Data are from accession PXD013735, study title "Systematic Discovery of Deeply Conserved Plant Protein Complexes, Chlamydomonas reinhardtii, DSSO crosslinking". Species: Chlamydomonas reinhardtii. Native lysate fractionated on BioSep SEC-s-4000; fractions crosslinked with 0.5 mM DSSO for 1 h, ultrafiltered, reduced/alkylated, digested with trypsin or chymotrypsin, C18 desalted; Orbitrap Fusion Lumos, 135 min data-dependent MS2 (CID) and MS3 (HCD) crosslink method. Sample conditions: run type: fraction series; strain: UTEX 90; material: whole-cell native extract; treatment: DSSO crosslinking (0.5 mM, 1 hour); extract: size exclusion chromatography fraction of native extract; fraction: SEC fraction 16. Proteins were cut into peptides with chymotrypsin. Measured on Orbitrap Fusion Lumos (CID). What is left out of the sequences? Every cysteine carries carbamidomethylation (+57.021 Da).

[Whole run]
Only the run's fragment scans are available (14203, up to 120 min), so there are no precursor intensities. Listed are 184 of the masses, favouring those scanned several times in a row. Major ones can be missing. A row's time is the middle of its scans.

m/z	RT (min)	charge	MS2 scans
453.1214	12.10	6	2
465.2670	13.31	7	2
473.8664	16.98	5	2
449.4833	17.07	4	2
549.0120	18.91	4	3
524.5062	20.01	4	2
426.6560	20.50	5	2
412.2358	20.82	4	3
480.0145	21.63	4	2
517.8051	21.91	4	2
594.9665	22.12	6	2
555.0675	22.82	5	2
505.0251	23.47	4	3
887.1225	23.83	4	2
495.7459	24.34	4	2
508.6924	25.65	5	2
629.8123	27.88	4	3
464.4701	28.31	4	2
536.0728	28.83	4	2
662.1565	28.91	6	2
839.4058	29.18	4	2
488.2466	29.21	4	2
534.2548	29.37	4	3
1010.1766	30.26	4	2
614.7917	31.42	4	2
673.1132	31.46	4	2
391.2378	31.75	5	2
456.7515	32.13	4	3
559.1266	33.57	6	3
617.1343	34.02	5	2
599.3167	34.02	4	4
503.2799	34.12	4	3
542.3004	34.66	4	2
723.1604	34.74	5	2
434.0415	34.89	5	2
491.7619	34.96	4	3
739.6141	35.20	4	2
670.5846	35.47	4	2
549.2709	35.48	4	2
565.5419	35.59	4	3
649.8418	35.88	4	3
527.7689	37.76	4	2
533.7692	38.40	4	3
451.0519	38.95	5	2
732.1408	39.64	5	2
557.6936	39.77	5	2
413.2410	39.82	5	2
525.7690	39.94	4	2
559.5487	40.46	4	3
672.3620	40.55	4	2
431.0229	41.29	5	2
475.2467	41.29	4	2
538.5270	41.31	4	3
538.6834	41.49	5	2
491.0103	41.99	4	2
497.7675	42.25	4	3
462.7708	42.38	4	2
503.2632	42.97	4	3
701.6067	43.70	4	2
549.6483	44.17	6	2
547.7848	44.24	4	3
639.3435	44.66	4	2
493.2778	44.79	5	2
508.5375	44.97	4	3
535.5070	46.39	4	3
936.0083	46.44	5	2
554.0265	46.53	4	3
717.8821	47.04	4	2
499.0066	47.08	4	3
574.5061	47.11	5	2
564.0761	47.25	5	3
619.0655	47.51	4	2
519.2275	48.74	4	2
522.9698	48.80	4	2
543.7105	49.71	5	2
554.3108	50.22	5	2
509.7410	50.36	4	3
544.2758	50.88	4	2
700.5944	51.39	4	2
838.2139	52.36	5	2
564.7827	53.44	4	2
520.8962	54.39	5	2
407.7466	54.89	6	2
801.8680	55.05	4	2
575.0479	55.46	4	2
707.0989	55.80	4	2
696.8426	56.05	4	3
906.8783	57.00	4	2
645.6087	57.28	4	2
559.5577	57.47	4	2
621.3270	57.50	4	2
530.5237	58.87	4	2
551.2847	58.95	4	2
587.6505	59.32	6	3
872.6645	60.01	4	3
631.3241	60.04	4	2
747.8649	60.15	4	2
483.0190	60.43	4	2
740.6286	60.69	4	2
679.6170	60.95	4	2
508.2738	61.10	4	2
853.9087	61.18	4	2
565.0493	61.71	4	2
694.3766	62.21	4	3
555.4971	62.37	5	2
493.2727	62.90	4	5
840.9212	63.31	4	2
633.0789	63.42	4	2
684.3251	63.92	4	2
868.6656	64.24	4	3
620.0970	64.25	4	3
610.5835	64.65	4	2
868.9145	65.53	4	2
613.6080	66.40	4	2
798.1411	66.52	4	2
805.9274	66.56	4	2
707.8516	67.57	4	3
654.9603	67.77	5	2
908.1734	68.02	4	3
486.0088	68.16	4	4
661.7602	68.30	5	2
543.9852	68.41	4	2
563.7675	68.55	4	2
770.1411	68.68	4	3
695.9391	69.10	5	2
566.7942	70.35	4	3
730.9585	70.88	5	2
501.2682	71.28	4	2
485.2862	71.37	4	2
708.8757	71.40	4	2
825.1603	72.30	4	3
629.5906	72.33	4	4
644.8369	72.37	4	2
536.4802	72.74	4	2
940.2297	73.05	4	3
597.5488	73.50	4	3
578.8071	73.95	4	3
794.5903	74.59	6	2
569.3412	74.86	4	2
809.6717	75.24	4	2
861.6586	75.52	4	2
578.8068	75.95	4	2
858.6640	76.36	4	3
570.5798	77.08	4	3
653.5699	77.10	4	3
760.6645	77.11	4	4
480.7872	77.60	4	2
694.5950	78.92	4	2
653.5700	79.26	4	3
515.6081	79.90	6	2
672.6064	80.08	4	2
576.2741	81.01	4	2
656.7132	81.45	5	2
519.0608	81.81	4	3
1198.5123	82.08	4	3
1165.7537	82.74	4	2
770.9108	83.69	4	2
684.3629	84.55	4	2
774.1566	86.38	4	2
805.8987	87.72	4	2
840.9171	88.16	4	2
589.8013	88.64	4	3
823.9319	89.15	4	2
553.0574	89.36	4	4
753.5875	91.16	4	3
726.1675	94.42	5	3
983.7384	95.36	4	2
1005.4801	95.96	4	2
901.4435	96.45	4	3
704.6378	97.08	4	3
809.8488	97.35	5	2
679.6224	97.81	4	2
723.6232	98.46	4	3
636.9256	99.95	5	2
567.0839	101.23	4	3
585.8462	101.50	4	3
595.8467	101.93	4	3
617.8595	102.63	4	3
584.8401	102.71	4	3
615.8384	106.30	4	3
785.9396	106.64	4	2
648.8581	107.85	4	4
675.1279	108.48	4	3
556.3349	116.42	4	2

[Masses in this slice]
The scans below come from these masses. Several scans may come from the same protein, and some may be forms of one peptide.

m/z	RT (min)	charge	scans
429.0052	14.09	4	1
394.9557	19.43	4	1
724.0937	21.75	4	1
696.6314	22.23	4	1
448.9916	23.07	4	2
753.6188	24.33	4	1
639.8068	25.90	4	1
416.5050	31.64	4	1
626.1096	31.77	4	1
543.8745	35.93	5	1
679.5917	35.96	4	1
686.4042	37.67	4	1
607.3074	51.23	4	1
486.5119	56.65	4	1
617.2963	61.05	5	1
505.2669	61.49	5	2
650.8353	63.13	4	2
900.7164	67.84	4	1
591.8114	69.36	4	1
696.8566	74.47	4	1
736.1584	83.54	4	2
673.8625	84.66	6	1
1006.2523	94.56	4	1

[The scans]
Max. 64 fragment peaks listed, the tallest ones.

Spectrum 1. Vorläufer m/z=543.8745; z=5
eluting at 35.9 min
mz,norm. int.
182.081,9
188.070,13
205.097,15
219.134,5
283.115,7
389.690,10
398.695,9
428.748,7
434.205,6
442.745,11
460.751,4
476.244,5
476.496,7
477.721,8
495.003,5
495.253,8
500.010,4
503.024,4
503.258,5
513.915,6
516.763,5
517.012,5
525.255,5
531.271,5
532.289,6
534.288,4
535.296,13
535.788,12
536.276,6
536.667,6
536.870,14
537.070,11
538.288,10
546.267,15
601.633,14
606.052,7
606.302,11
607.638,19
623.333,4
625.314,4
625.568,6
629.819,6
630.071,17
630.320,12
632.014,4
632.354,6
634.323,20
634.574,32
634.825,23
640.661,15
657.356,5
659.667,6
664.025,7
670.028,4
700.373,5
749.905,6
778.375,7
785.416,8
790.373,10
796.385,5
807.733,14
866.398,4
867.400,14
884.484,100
Interpretation: VRSADGDEGGRHQLIGATVGSDNKLY
Chance of being right: 60%
Explained peaks: y1 at 182.081; y7 at 796.385; y7(2+) at 398.695; b15(3+) at 531.271; b18(3+) at 607.638; b19(3+) at 640.661; b20(3+) at 659.667; b24(3+) at 807.733; y5-H2O at 634.323; y7-H2O at 778.375; y7-H2O(2+) at 389.690

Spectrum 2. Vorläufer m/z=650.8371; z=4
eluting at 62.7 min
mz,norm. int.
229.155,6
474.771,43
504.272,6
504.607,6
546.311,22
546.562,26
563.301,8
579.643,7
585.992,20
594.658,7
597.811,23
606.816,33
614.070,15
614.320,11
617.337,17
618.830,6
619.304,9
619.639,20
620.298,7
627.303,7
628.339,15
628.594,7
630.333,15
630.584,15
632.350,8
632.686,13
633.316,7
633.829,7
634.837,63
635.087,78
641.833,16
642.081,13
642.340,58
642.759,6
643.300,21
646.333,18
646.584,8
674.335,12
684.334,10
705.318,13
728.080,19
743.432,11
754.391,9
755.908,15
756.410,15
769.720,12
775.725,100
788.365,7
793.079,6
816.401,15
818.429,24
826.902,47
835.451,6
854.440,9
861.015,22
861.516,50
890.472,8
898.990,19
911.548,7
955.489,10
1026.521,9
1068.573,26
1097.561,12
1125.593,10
Interpretation: FKSSREELM[Oxidation]KDIGDLSKKISGSE
Chance of being right: 90%
Explained peaks: y8 at 835.451; y9(2+) at 474.771; y12(2+) at 617.337; y16(3+) at 579.643; y21(3+) at 775.725; y22(4+) at 614.070; b11(2+) at 684.334; b14(2+) at 826.902; b22(3+) at 818.429; prec-CH4SO(4+) at 634.837; prec-H2O(4+) at 646.333; prec-NH3(4+) at 646.584; y22(4+) 13C at 614.320; prec-CH4SO(4+) 13C at 635.087

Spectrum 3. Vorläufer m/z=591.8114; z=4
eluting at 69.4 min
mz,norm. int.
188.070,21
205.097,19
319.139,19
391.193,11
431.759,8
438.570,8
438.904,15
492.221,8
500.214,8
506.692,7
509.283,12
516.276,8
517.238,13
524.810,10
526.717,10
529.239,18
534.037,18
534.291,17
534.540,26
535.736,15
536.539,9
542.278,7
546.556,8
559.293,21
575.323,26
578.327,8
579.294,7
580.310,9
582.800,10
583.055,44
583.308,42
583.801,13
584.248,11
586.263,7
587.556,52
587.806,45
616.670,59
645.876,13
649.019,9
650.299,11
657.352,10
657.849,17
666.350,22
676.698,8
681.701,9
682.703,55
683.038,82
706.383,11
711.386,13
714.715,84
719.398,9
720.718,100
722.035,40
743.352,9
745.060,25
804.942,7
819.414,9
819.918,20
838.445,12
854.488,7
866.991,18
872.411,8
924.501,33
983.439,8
Interpretation: IAAVKHLESVIETRNADPTNW
Chance of being right: 90%
Explained peaks: y1 at 205.097; y2 at 319.139; y4 at 517.238; b8(2+) at 431.759; b10(2+) at 524.810; b12(2+) at 645.876; b16(2+) at 866.991; b16(3+) at 578.327; b17(2+) at 924.501; b17(3+) at 616.670; b18(3+) at 649.019; b19(3+) at 682.703; b20(3+) at 720.718; y4-NH3 at 500.214; y9-NH3(2+) at 529.239; y11-NH3(2+) at 650.299; y13-NH3(2+) at 743.352; prec-NH3(4+) at 587.556; prec-NH3(4+) 13C at 587.806; b19(3+) 13C at 683.038

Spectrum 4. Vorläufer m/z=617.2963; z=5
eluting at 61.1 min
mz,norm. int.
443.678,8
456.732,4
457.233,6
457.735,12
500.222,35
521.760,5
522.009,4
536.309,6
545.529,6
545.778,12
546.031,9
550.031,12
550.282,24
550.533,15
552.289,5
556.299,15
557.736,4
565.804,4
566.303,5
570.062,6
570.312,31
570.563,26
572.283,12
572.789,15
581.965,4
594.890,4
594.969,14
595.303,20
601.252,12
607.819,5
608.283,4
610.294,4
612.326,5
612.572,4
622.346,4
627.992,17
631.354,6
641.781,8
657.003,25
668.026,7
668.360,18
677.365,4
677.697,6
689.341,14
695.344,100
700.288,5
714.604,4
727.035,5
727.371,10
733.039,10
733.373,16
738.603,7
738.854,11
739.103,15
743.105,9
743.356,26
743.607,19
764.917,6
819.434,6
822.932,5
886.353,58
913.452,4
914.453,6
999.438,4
Interpretation: [Acetyl]-ADGREEGEIDSVEPDFSKKHPLENRW
Chance of being right: 60%
Explained peaks: y14(3+) at 594.969; y15(3+) at 627.992; y16(3+) at 657.003; y17(3+) at 695.344; y18(3+) at 733.039; b6 at 700.288; b8 at 886.353; b8(2+) at 443.678; b9 at 999.438; b9(2+) at 500.222; b10(2+) at 557.736; b11(2+) at 601.252; y3-H2O at 457.233; b12-H2O(2+) at 641.781; y14(3+) 13C at 595.303; y18(3+) 13C at 733.373

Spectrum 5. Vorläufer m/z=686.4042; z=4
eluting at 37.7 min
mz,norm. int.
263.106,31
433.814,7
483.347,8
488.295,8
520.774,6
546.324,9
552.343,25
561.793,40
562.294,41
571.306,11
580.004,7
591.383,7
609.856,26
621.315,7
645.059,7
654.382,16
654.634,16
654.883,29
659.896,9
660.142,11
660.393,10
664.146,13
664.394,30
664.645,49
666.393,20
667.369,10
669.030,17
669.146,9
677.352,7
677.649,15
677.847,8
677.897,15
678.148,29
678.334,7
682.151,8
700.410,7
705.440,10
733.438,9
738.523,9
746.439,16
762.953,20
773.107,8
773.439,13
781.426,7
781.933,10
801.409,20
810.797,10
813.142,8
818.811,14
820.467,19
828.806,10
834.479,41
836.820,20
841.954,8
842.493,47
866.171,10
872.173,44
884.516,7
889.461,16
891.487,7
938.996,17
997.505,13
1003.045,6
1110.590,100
Interpretation: KLAIAIKKVSELDDDKTKTVASVAKA
Chance of being right: 99%
Explained peaks: y6 at 546.324; y8 at 746.439; y10(2+) at 488.295; y11(2+) at 552.343; y12(2+) at 609.856; y13(2+) at 667.369; y15(2+) at 781.426; y17(2+) at 889.461; y18(2+) at 938.996; y19(2+) at 1003.045; y19(3+) at 669.030; y22(3+) at 773.107; y23(3+) at 810.797; y24(3+) at 834.479; y25(3+) at 872.173; y25(4+) at 654.382; b7 at 738.523; b8(2+) at 433.814; b9(2+) at 483.347; b11(2+) at 591.383; b13(2+) at 705.440; b14(2+) at 762.953; b15(2+) at 820.467; b16(2+) at 884.516; b18(3+) at 666.393; b23(3+) at 818.811; b24(3+) at 842.493; prec-NH3(4+) at 682.151; y25(4+) 13C at 654.634; y25(4+) 13C2 at 654.883; y22(3+) 13C at 773.439; y15(2+) 13C at 781.933

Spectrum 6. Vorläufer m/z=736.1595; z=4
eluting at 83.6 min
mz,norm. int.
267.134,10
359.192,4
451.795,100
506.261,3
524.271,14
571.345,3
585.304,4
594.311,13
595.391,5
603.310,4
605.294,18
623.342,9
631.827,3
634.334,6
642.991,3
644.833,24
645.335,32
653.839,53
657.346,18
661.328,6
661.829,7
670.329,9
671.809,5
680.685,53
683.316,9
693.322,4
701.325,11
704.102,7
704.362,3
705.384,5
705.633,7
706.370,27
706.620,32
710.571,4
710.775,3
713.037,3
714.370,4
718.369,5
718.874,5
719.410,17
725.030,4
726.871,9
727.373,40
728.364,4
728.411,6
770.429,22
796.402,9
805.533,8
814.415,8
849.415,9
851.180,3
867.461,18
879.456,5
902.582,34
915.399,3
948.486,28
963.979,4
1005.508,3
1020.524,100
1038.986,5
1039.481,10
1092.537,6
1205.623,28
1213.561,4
Interpretation: GSHPPPRRGSVPLWTDDAIPPLPRLPL
Chance of being right: 60%
Explained peaks: y5 at 595.391; y7 at 805.533; y8 at 902.582; y8(2+) at 451.795; b18(2+) at 963.979; b18(3+) at 642.991; b19(2+) at 1020.524; b19(3+) at 680.685; b20(3+) at 713.037; b24(3+) at 867.461; b10-H2O(2+) at 506.261

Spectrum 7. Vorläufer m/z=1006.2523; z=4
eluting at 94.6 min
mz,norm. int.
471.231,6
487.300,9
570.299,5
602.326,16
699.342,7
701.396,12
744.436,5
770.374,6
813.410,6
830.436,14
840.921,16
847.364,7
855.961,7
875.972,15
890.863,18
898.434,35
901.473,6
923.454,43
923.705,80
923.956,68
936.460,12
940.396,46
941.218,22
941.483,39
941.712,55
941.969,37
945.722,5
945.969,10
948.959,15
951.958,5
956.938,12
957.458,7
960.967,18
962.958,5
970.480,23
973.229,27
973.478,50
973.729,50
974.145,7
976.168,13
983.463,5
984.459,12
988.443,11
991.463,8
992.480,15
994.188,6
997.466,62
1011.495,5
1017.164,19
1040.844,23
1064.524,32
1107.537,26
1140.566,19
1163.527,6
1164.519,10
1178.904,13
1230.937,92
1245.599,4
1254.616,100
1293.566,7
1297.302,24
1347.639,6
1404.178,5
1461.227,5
Interpretation: SIAQEAAAAANGGAKGPEAEEATRDAQQLLEAAEVDRAQL picked at isotope +1
Chance of being right: 90%
Explained peaks: y4 at 487.300; y5 at 602.326; y6 at 701.396; y7 at 830.436; y8 at 901.473; b9 at 813.410; b28(2+) at 1347.639; b29(2+) at 1404.178; b29(3+) at 936.460; b30(3+) at 974.145; b31(3+) at 1017.164; b32(3+) at 1040.844; b33(3+) at 1064.524; b34(3+) at 1107.537; b35(3+) at 1140.566; b36(3+) at 1178.904; b37(3+) at 1230.937; b38(3+) at 1254.616; b39(3+) at 1297.302; int RDAQ at 471.231

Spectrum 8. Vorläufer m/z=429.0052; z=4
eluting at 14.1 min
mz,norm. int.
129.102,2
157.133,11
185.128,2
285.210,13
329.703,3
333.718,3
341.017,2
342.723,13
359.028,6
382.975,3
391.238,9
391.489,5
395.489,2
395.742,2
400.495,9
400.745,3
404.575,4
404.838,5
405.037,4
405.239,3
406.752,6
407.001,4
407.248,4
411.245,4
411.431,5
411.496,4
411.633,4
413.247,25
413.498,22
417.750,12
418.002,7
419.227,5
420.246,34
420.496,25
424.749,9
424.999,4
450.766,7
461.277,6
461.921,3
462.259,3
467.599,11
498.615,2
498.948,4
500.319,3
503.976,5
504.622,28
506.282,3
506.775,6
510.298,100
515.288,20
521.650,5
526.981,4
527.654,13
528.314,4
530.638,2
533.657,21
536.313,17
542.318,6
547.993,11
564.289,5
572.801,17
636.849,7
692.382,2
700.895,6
Interpretation: AIKKKDEIERVAKAN
Chance of being right: 99%
Explained peaks: y6(2+) at 329.703; y8(2+) at 450.766; y9(2+) at 515.288; y10(2+) at 572.801; y11(2+) at 636.849; y12(2+) at 700.895; y12(3+) at 467.599; y13(3+) at 510.298; y13(4+) at 382.975; y14(3+) at 547.993; y14(4+) at 411.245; b2 at 185.128; b5(2+) at 285.210; b6(2+) at 342.723; b7(2+) at 407.248; b10(3+) at 404.575; b12(3+) at 461.277; b13(3+) at 503.976; b14(3+) at 527.654; y9-H2O(2+) at 506.282; y9-NH3(2+) at 506.775; y10-NH3(2+) at 564.289; y12-NH3(2+) at 692.382; b6-H2O(2+) at 333.718; a2 at 157.133; prec-NH3(4+) at 424.749; int KKKD at 500.319; y14(4+) 13C at 411.496; prec-NH3(4+) 13C at 424.999

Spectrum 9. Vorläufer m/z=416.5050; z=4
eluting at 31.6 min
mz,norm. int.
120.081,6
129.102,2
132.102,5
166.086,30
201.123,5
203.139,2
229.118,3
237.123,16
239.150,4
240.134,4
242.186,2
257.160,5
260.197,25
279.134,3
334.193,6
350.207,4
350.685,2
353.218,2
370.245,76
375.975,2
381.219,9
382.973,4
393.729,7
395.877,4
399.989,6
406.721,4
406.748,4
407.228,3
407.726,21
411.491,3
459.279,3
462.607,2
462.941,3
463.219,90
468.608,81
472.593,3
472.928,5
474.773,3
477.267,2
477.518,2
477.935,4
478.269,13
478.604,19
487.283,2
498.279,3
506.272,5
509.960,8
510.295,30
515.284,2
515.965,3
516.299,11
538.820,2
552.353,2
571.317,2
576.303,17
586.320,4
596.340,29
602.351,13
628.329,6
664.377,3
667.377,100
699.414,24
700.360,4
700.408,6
Interpretation: HRIGNASVIKIVDIK
Chance of being right: 25%
Lower-ranked matches: KVAIKSKRKNQYLS (5%)
Explained peaks for the first candidate: y2 at 260.197; b9(2+) at 474.773; b10(2+) at 538.820; b13(3+) at 468.608; y1-H2O at 129.102; y2-H2O at 242.186

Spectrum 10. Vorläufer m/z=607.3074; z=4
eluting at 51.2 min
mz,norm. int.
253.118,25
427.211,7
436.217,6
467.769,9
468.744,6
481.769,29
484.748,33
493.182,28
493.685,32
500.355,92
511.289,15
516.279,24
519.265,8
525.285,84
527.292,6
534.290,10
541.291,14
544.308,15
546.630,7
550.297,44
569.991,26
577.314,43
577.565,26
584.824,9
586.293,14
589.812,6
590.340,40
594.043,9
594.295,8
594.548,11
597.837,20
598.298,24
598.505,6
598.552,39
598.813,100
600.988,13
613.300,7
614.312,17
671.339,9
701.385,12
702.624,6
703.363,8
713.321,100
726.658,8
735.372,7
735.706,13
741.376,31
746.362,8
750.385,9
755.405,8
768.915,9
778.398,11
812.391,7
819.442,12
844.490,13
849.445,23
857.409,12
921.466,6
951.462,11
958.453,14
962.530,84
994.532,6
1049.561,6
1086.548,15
Interpretation: unassigned

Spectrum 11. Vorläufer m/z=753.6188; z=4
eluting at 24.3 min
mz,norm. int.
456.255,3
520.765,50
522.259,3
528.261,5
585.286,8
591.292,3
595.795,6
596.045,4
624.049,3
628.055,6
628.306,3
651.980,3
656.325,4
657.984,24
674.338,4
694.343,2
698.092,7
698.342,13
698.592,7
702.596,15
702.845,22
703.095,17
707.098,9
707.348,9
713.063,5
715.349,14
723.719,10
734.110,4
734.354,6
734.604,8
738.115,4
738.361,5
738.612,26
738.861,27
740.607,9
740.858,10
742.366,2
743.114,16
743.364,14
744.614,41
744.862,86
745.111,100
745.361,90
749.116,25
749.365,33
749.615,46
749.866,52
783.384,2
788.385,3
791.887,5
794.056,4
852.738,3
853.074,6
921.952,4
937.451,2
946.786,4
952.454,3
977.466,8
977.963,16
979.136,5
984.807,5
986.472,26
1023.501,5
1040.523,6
Interpretation: RVAERAAGGGDERQEGGGGRRGAEELANW
Chance of being right: 90%
Explained peaks: y14(2+) at 715.349; y17(2+) at 921.952; y18(2+) at 986.472; y18(3+) at 657.984; y25(3+) at 852.738; y28(3+) at 952.454; b4 at 456.255; b11 at 1040.523; b11(2+) at 520.765; b12(2+) at 585.286; b15(2+) at 791.887; b15(3+) at 528.261; b20(3+) at 656.325; b24(3+) at 794.056; y18-H2O(2+) at 977.466; y18-NH3(2+) at 977.963; b11-NH3 at 1023.501; prec-H2O(4+) at 749.116; prec-NH3(4+) at 749.365; prec-NH3(4+) 13C at 749.615; prec-NH3(4+) 13C2 at 749.866; y25(3+) 13C at 853.074

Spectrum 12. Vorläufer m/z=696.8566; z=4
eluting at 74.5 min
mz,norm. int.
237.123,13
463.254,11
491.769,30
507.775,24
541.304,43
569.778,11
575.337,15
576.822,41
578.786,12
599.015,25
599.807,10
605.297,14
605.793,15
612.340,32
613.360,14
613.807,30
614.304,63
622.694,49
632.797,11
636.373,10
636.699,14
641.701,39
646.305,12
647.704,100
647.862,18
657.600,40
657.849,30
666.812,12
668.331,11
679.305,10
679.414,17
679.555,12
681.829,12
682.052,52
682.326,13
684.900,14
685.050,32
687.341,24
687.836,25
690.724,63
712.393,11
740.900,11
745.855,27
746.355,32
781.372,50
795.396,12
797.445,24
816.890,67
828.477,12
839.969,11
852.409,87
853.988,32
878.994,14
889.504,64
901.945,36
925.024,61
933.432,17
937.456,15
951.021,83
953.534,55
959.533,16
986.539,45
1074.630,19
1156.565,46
Interpretation: KAQLAEAAQAVAAAQAEAAEARARAEAM[Oxidation]
Chance of being right: 90%
Explained peaks: y12(2+) at 646.305; y13(2+) at 681.829; y14(2+) at 745.855; y15(2+) at 781.372; y16(2+) at 816.890; y17(2+) at 852.409; y18(2+) at 901.945; y19(2+) at 937.456; b7 at 712.393; b10(2+) at 491.769; b11(2+) at 541.304; b12(2+) at 576.822; b13(2+) at 612.340; b14(2+) at 647.862; y12-CH4SO(2+) at 614.304; y13(2+) 13C at 682.326; y14(2+) 13C at 746.355

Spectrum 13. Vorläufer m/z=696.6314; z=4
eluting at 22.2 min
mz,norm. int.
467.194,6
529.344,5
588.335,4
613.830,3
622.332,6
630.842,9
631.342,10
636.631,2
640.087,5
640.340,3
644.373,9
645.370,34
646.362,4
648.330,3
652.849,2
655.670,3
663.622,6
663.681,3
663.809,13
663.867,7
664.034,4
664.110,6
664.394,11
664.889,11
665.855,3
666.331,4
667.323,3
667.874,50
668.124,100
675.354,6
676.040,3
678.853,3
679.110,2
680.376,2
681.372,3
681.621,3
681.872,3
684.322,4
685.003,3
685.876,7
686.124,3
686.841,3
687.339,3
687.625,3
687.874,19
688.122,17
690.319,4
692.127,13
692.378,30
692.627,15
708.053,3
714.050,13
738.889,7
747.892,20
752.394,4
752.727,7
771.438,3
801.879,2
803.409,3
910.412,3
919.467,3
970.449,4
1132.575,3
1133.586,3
Interpretation: DNRTRKTNPKAPDFVRKDDRAVAL
Chance of being right: 60%
Explained peaks: y5 at 529.344; y6 at 644.373; y11(2+) at 645.370; y23(4+) at 667.874; b13(2+) at 747.892; b18(3+) at 714.050; b19(3+) at 752.394; b12-H2O(2+) at 681.372; b12-NH3(2+) at 681.872; b13-H2O(2+) at 738.889; prec-H2O(4+) at 692.127; prec-NH3(4+) at 692.378; y23(4+) 13C at 668.124; prec-NH3(4+) 13C at 692.627; b19(3+) 13C at 752.727

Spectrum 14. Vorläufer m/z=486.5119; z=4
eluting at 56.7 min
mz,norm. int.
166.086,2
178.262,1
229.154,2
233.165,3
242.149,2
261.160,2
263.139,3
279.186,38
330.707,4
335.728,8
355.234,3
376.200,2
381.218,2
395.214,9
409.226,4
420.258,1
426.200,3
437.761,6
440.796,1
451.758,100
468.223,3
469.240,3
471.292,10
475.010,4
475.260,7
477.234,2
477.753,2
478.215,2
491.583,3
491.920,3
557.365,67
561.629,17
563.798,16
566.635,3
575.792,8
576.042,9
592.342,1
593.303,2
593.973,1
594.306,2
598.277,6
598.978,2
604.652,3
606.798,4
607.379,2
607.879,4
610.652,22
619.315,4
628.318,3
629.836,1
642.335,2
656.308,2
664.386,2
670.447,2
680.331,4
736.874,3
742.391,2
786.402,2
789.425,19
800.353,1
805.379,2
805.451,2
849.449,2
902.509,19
Interpretation: LFKEGIEPKWEDPKNL
Chance of being right: 90%
Explained peaks: y4 at 471.292; y9(2+) at 563.798; y9(3+) at 376.200; y10(2+) at 628.318; y14(3+) at 561.629; y15(3+) at 610.652; b2 at 261.160; b7(2+) at 409.226; b12(2+) at 736.874; b12(3+) at 491.583; b14(2+) at 849.449; b14(3+) at 566.635; b15(3+) at 604.652; y10-H2O(2+) at 619.315; a2 at 233.165; int PKWED at 656.308; b12(3+) 13C at 491.920

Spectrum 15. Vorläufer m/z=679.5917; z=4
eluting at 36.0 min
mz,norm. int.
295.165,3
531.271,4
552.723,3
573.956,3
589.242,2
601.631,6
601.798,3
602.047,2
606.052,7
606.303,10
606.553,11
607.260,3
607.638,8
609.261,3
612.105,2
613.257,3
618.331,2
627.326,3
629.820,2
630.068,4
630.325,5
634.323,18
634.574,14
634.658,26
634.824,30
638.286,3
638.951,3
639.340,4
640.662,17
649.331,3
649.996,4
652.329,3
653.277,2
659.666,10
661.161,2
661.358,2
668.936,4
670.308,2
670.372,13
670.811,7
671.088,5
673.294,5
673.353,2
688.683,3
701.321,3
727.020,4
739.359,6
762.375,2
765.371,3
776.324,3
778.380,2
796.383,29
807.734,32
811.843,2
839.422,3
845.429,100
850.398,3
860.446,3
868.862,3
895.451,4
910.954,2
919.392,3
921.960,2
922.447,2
Interpretation: VRSADGDEGGRHQLIGATVGSDNKLY
Chance of being right: 90%
Explained peaks: y2 at 295.165; y5 at 652.329; y6 at 739.359; y7 at 796.383; y8 at 895.451; b7 at 701.321; b15(3+) at 531.271; b17(3+) at 573.956; b18(2+) at 910.954; b18(3+) at 607.638; b19(3+) at 640.662; b20(3+) at 659.666; b21(3+) at 688.683; b22(3+) at 727.020; b24(3+) at 807.734; b25(3+) at 845.429; y5-H2O at 634.323; y7-H2O at 778.380

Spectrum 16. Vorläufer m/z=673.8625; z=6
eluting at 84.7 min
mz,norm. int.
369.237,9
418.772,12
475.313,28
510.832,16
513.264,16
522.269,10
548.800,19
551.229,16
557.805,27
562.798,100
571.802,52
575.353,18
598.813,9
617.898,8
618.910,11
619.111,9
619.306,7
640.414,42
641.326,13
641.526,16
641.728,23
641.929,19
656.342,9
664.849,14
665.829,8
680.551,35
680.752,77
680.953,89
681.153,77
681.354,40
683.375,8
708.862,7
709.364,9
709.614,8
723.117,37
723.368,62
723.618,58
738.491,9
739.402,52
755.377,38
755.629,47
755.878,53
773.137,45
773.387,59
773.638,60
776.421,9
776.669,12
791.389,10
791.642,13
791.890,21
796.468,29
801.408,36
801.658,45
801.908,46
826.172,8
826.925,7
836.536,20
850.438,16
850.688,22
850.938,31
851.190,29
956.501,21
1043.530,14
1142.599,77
Interpretation: VTRGLIPVLAEGSARATDSDTTDEILAAAIEHAKRARY
Chance of being right: 60%
Explained peaks: b6 at 640.414; b7(2+) at 369.237; b8 at 836.536; b8(2+) at 418.772; b9(2+) at 475.313; b10(2+) at 510.832; b11(2+) at 575.353; b16(2+) at 796.468

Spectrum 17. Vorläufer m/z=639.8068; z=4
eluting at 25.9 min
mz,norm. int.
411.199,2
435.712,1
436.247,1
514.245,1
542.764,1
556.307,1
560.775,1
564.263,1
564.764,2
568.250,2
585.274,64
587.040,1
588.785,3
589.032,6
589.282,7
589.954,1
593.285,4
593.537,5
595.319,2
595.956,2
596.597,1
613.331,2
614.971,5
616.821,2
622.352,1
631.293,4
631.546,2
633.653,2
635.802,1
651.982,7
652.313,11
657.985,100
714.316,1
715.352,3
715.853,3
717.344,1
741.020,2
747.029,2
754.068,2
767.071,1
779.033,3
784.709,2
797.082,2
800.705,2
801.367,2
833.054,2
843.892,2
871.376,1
Against scan 11, this peptide measures about 455.25 Da lighter. Recurring here: that scan's y14(2+) and y18(3+). Shifted by that mass, divided by the ion's charge: scan 11's b11 to 585.274 (b7 here), b15(2+) to 564.263 (b11(2+) here), y28(3+) to 800.705 (y24(3+) here).
Interpretation: RAAGGGDERQEGGGGRRGAEELANW
Chance of being right: 90%
Explained peaks: y14(2+) at 715.352; y17(3+) at 614.971; y18(3+) at 657.985; y24(3+) at 800.705; b7 at 585.274; b8 at 714.316; b9(2+) at 435.712; b11(2+) at 564.263; b24(3+) at 784.709; b7-NH3 at 568.250; b11(2+) 13C at 564.764; y14(2+) 13C at 715.853

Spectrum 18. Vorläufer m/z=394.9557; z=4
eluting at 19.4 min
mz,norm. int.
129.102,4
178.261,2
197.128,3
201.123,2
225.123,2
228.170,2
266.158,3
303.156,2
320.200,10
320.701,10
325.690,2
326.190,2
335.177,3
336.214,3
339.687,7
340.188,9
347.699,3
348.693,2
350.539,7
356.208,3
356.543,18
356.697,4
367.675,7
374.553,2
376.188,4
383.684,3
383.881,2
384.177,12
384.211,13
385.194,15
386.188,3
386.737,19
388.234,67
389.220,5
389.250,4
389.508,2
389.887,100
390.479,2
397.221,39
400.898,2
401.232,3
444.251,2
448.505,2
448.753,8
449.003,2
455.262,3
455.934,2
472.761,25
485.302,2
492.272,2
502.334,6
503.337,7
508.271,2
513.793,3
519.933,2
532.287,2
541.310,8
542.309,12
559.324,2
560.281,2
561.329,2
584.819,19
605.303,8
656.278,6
Interpretation: KGFGAAHDPHKPAPF
Chance of being right: 85%
Explained peaks: y5 at 559.324; y6(2+) at 348.693; y7(2+) at 397.221; b6 at 532.287; b7(2+) at 335.177; b8-H2O(2+) at 383.684; b8-NH3(2+) at 384.177

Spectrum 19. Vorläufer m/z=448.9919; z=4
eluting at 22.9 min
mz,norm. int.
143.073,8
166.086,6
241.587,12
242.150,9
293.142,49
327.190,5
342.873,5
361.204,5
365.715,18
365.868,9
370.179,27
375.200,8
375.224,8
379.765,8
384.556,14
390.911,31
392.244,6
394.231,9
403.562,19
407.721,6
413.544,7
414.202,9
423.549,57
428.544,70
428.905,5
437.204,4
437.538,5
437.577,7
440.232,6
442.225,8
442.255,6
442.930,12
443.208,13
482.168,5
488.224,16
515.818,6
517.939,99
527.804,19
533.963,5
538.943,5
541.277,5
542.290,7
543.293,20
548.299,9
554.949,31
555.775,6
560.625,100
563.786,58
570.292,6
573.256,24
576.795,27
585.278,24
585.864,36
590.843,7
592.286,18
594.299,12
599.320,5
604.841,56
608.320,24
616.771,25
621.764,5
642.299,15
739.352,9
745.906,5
Interpretation: IQERASKQLPGPGQHF
Chance of being right: 99%
Explained peaks: y1 at 166.086; y4 at 488.224; y5 at 585.278; y5(2+) at 293.142; y6 at 642.299; y7 at 739.352; y7(2+) at 370.179; y14(3+) at 517.939; y15(3+) at 560.625; b2 at 242.150; b9(2+) at 527.804; b10(3+) at 384.556; b11(2+) at 604.841; b11(3+) at 403.562; b14(2+) at 745.906; b15(3+) at 543.293

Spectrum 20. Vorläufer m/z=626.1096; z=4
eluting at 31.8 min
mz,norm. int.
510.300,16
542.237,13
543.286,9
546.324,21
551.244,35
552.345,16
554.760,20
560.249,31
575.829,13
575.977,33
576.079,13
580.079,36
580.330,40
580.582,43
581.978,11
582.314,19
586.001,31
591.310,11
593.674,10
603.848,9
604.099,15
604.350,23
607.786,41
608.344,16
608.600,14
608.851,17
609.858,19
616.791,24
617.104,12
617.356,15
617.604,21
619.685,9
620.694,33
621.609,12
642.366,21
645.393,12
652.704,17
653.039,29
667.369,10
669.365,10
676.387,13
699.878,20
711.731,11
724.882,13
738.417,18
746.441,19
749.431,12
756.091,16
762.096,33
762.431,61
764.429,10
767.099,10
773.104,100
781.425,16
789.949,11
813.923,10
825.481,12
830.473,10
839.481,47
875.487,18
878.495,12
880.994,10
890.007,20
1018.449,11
Relative to scan 5, this peptide measures about 241.18 Da lighter. Shared peaks include that scan's y6, y8, y11(2+), y12(2+), y13(2+), y15(2+) and y22(3+). Moved by the same mass, divided by the ion's charge: that scan's b14(2+) to 642.366 (b12(2+) here), b15(2+) to 699.878 (b13(2+) here), b18(3+) to 586.001 (b16(3+) here), b23(3+) to 738.417 (b21(3+) here), b24(3+) to 762.096 (b22(3+) here).
Interpretation: AIAIKKVSELDDDKTKTVASVAKA
Chance of being right: 99%
Explained peaks: y6 at 546.324; y7 at 645.393; y8 at 746.441; y11(2+) at 552.345; y12(2+) at 609.858; y13(2+) at 667.369; y14(2+) at 724.882; y15(2+) at 781.425; y20(3+) at 711.731; y21(3+) at 749.431; y22(3+) at 773.104; y22(4+) at 580.079; b12(2+) at 642.366; b13(2+) at 699.878; b16(2+) at 878.495; b16(3+) at 586.001; b17(3+) at 619.685; b18(3+) at 652.704; b19(3+) at 676.387; b21(3+) at 738.417; b22(3+) at 762.096; prec-H2O(4+) at 621.609; y22(4+) 13C at 580.330; y22(4+) 13C2 at 580.582; b18(3+) 13C at 653.039; b22(3+) 13C at 762.431

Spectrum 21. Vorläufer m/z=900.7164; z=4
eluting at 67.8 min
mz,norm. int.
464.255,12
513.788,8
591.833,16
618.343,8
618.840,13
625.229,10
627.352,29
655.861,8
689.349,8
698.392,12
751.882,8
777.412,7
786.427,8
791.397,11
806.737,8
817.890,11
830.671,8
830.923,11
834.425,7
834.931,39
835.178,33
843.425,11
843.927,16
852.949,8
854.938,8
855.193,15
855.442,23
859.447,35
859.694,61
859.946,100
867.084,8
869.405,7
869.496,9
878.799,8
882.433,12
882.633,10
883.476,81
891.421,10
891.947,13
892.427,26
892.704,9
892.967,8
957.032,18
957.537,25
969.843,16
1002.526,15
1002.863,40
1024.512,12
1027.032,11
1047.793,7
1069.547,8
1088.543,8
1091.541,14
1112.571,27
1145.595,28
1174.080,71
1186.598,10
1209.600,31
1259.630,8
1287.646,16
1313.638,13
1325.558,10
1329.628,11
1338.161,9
Interpretation: VNRAGISNLTGVAGNQNVQGEDQKKLDVVSNEVF
Chance of being right: 90%
Explained peaks: y18(2+) at 1024.512; y19(2+) at 1088.543; y21(2+) at 1174.080; y22(2+) at 1209.600; y22(3+) at 806.737; y24(2+) at 1287.646; y25(2+) at 1338.161; b7 at 698.392; b10(2+) at 513.788; b12(2+) at 591.833; b13(2+) at 627.352; b14(2+) at 655.861; b18(2+) at 883.476; b29(3+) at 1002.526; b31(3+) at 1069.547; b32(3+) at 1112.571; b33(3+) at 1145.595; y8-NH3 at 891.421; b13-H2O(2+) at 618.343; b13-NH3(2+) at 618.840; b29(3+) 13C at 1002.863

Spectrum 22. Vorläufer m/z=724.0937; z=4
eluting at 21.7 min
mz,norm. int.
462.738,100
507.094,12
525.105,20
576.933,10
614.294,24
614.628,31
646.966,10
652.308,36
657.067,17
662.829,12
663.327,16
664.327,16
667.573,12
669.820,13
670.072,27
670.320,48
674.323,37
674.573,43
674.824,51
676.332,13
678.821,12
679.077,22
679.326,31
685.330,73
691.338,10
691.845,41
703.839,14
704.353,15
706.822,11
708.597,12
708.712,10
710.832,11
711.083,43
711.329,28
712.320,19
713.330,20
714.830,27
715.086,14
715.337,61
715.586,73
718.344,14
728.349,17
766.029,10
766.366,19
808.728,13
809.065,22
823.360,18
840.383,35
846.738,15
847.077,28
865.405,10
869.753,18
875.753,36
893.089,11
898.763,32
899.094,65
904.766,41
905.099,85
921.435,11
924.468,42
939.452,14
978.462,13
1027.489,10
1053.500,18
Interpretation: FRGRM[Oxidation]STKEVDEQM[Oxidation]LNVQNKNSSY
Chance of being right: 90%
Explained peaks: y6 at 712.320; y7 at 840.383; y8 at 939.452; y9 at 1053.500; b5 at 664.327; b15(3+) at 614.294; b16(3+) at 652.308; b17(2+) at 1027.489; b17(3+) at 685.330; b19(3+) at 766.029; b20(3+) at 808.728; b21(3+) at 846.738; b22(3+) at 875.753; b23(3+) at 904.766; y7-NH3 at 823.360; y8-H2O at 921.435; b15(3+) 13C at 614.628; b19(3+) 13C at 766.366; b20(3+) 13C at 809.065; b21(3+) 13C at 847.077; b23(3+) 13C at 905.099

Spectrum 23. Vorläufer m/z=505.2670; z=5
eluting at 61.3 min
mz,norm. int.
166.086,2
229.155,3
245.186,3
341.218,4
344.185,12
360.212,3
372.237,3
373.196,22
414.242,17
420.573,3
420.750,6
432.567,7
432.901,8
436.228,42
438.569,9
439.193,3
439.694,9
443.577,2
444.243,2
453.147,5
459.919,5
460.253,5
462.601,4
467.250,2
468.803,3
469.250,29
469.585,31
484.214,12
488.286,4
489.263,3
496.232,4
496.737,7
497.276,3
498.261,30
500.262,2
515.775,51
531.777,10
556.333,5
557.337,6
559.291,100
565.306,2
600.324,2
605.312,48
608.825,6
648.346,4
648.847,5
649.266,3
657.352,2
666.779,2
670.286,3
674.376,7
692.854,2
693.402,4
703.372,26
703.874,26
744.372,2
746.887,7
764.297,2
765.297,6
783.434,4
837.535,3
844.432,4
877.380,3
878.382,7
Interpretation: RTRFPQFEFPVSPGKPGQRSGF
Chance of being right: 90%
Explained peaks: y1 at 166.086; y10(2+) at 515.775; y10(3+) at 344.185; y11(2+) at 559.291; y11(3+) at 373.196; y12(2+) at 608.825; y13(2+) at 657.352; y13(3+) at 438.569; b8(2+) at 531.777; b9(2+) at 605.312; b10(3+) at 436.228; b11(2+) at 703.372; b11(3+) at 469.250; b12(2+) at 746.887; b12(3+) at 498.261; y13-H2O(2+) at 648.346; int PGKPGQ at 565.306; b11(3+) 13C at 469.585; y13-H2O(2+) 13C at 648.847; b11(2+) 13C at 703.874

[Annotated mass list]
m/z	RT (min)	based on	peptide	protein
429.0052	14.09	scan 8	AIKKKDEIERVAKAN	Small ribosomal subunit protein uS7 domain-containing protein (A0A2K3DQA6)
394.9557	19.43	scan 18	KGFGAAHDPHKPAPF	Lipoxygenase (A0A2K3D2I6)
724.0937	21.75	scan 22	FRGRM[Oxidation]STKEVDEQM[Oxidation]LNVQNKNSSY	TUBB1
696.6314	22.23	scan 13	DNRTRKTNPKAPDFVRKDDRAVAL (uncertain)	RB38, if the peptide is right
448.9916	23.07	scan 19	IQERASKQLPGPGQHF	Phosphoglycerate mutase (A0A2K3DQE1)
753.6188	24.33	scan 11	RVAERAAGGGDERQEGGGGRRGAEELANW	RB38
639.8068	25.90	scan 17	RAAGGGDERQEGGGGRRGAEELANW	RB38
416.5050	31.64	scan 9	HRIGNASVIKIVDIK (only a guess)	Pyruvate kinase (A8IVR6), if the peptide is right
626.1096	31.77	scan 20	AIAIKKVSELDDDKTKTVASVAKA	Uncharacterized protein (A8HVP7)
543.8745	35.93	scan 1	VRSADGDEGGRHQLIGATVGSDNKLY (uncertain)	PSBP, if the peptide is right
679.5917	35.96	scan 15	VRSADGDEGGRHQLIGATVGSDNKLY	PSBP
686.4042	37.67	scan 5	KLAIAIKKVSELDDDKTKTVASVAKA	Uncharacterized protein (A8HVP7)
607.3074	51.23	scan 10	not assigned	-
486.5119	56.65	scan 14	LFKEGIEPKWEDPKNL	eIF-4F 25 kDa subunit (A8IXR5)
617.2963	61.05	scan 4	[Acetyl]-ADGREEGEIDSVEPDFSKKHPLENRW (uncertain)	eIF-4F 25 kDa subunit (A8IXR5), if the peptide is right
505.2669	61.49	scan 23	RTRFPQFEFPVSPGKPGQRSGF	Phosphoglycerate mutase (A0A2K3DQE1)
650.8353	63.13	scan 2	FKSSREELM[Oxidation]KDIGDLSKKISGSE	Cyanobacterial aminoacyl-tRNA synthetase CAAD domain-containing protein (A0A2K3DRS1)
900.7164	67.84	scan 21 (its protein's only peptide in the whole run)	VNRAGISNLTGVAGNQNVQGEDQKKLDVVSNEVF	fructose-bisphosphatase (A8IKQ0) (rests on one peptide)
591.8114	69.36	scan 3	IAAVKHLESVIETRNADPTNW	Lipoxygenase (A0A2K3D2I6)
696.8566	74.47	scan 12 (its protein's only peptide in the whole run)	KAQLAEAAQAVAAAQAEAAEARARAEAM[Oxidation]	Uncharacterized protein (A0A2K3D465) (rests on one peptide)
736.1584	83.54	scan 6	GSHPPPRRGSVPLWTDDAIPPLPRLPL (uncertain)	5'-nucleotidase (A0A2K3DBK2), if the peptide is right
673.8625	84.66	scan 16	VTRGLIPVLAEGSARATDSDTTDEILAAAIEHAKRARY (uncertain)	Pyruvate kinase (A8IVR6), if the peptide is right
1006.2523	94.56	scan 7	SIAQEAAAAANGGAKGPEAEEATRDAQQLLEAAEVDRAQL picked at isotope +1	5'-nucleotidase (A0A2K3DBK2)

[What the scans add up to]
- Scans 3 and 18: 2 peptides of Lipoxygenase (CHLRE_12g512300v5, A0A2K3D2I6). These scans cover residues 428-442 and 1038-1058 of its 1095 residues.
- Scans 5 and 20: 2 peptides of Uncharacterized protein (CHLRE_06g272850v5, A8HVP7). These scans cover residues 210-235 of its 235 residues.
- Scans 11 and 17: 2 peptides of 38 kDa RNA-binding protein (RB38, Q6EMK7). These scans cover residues 205-233 of its 382 residues. Scan 13 may belong here too.
- Scans 19 and 23: 2 peptides of Phosphoglycerate mutase (CHLRE_06g293150v5, A0A2K3DQE1). These scans cover residues 61-76 and 244-265 of its 350 residues.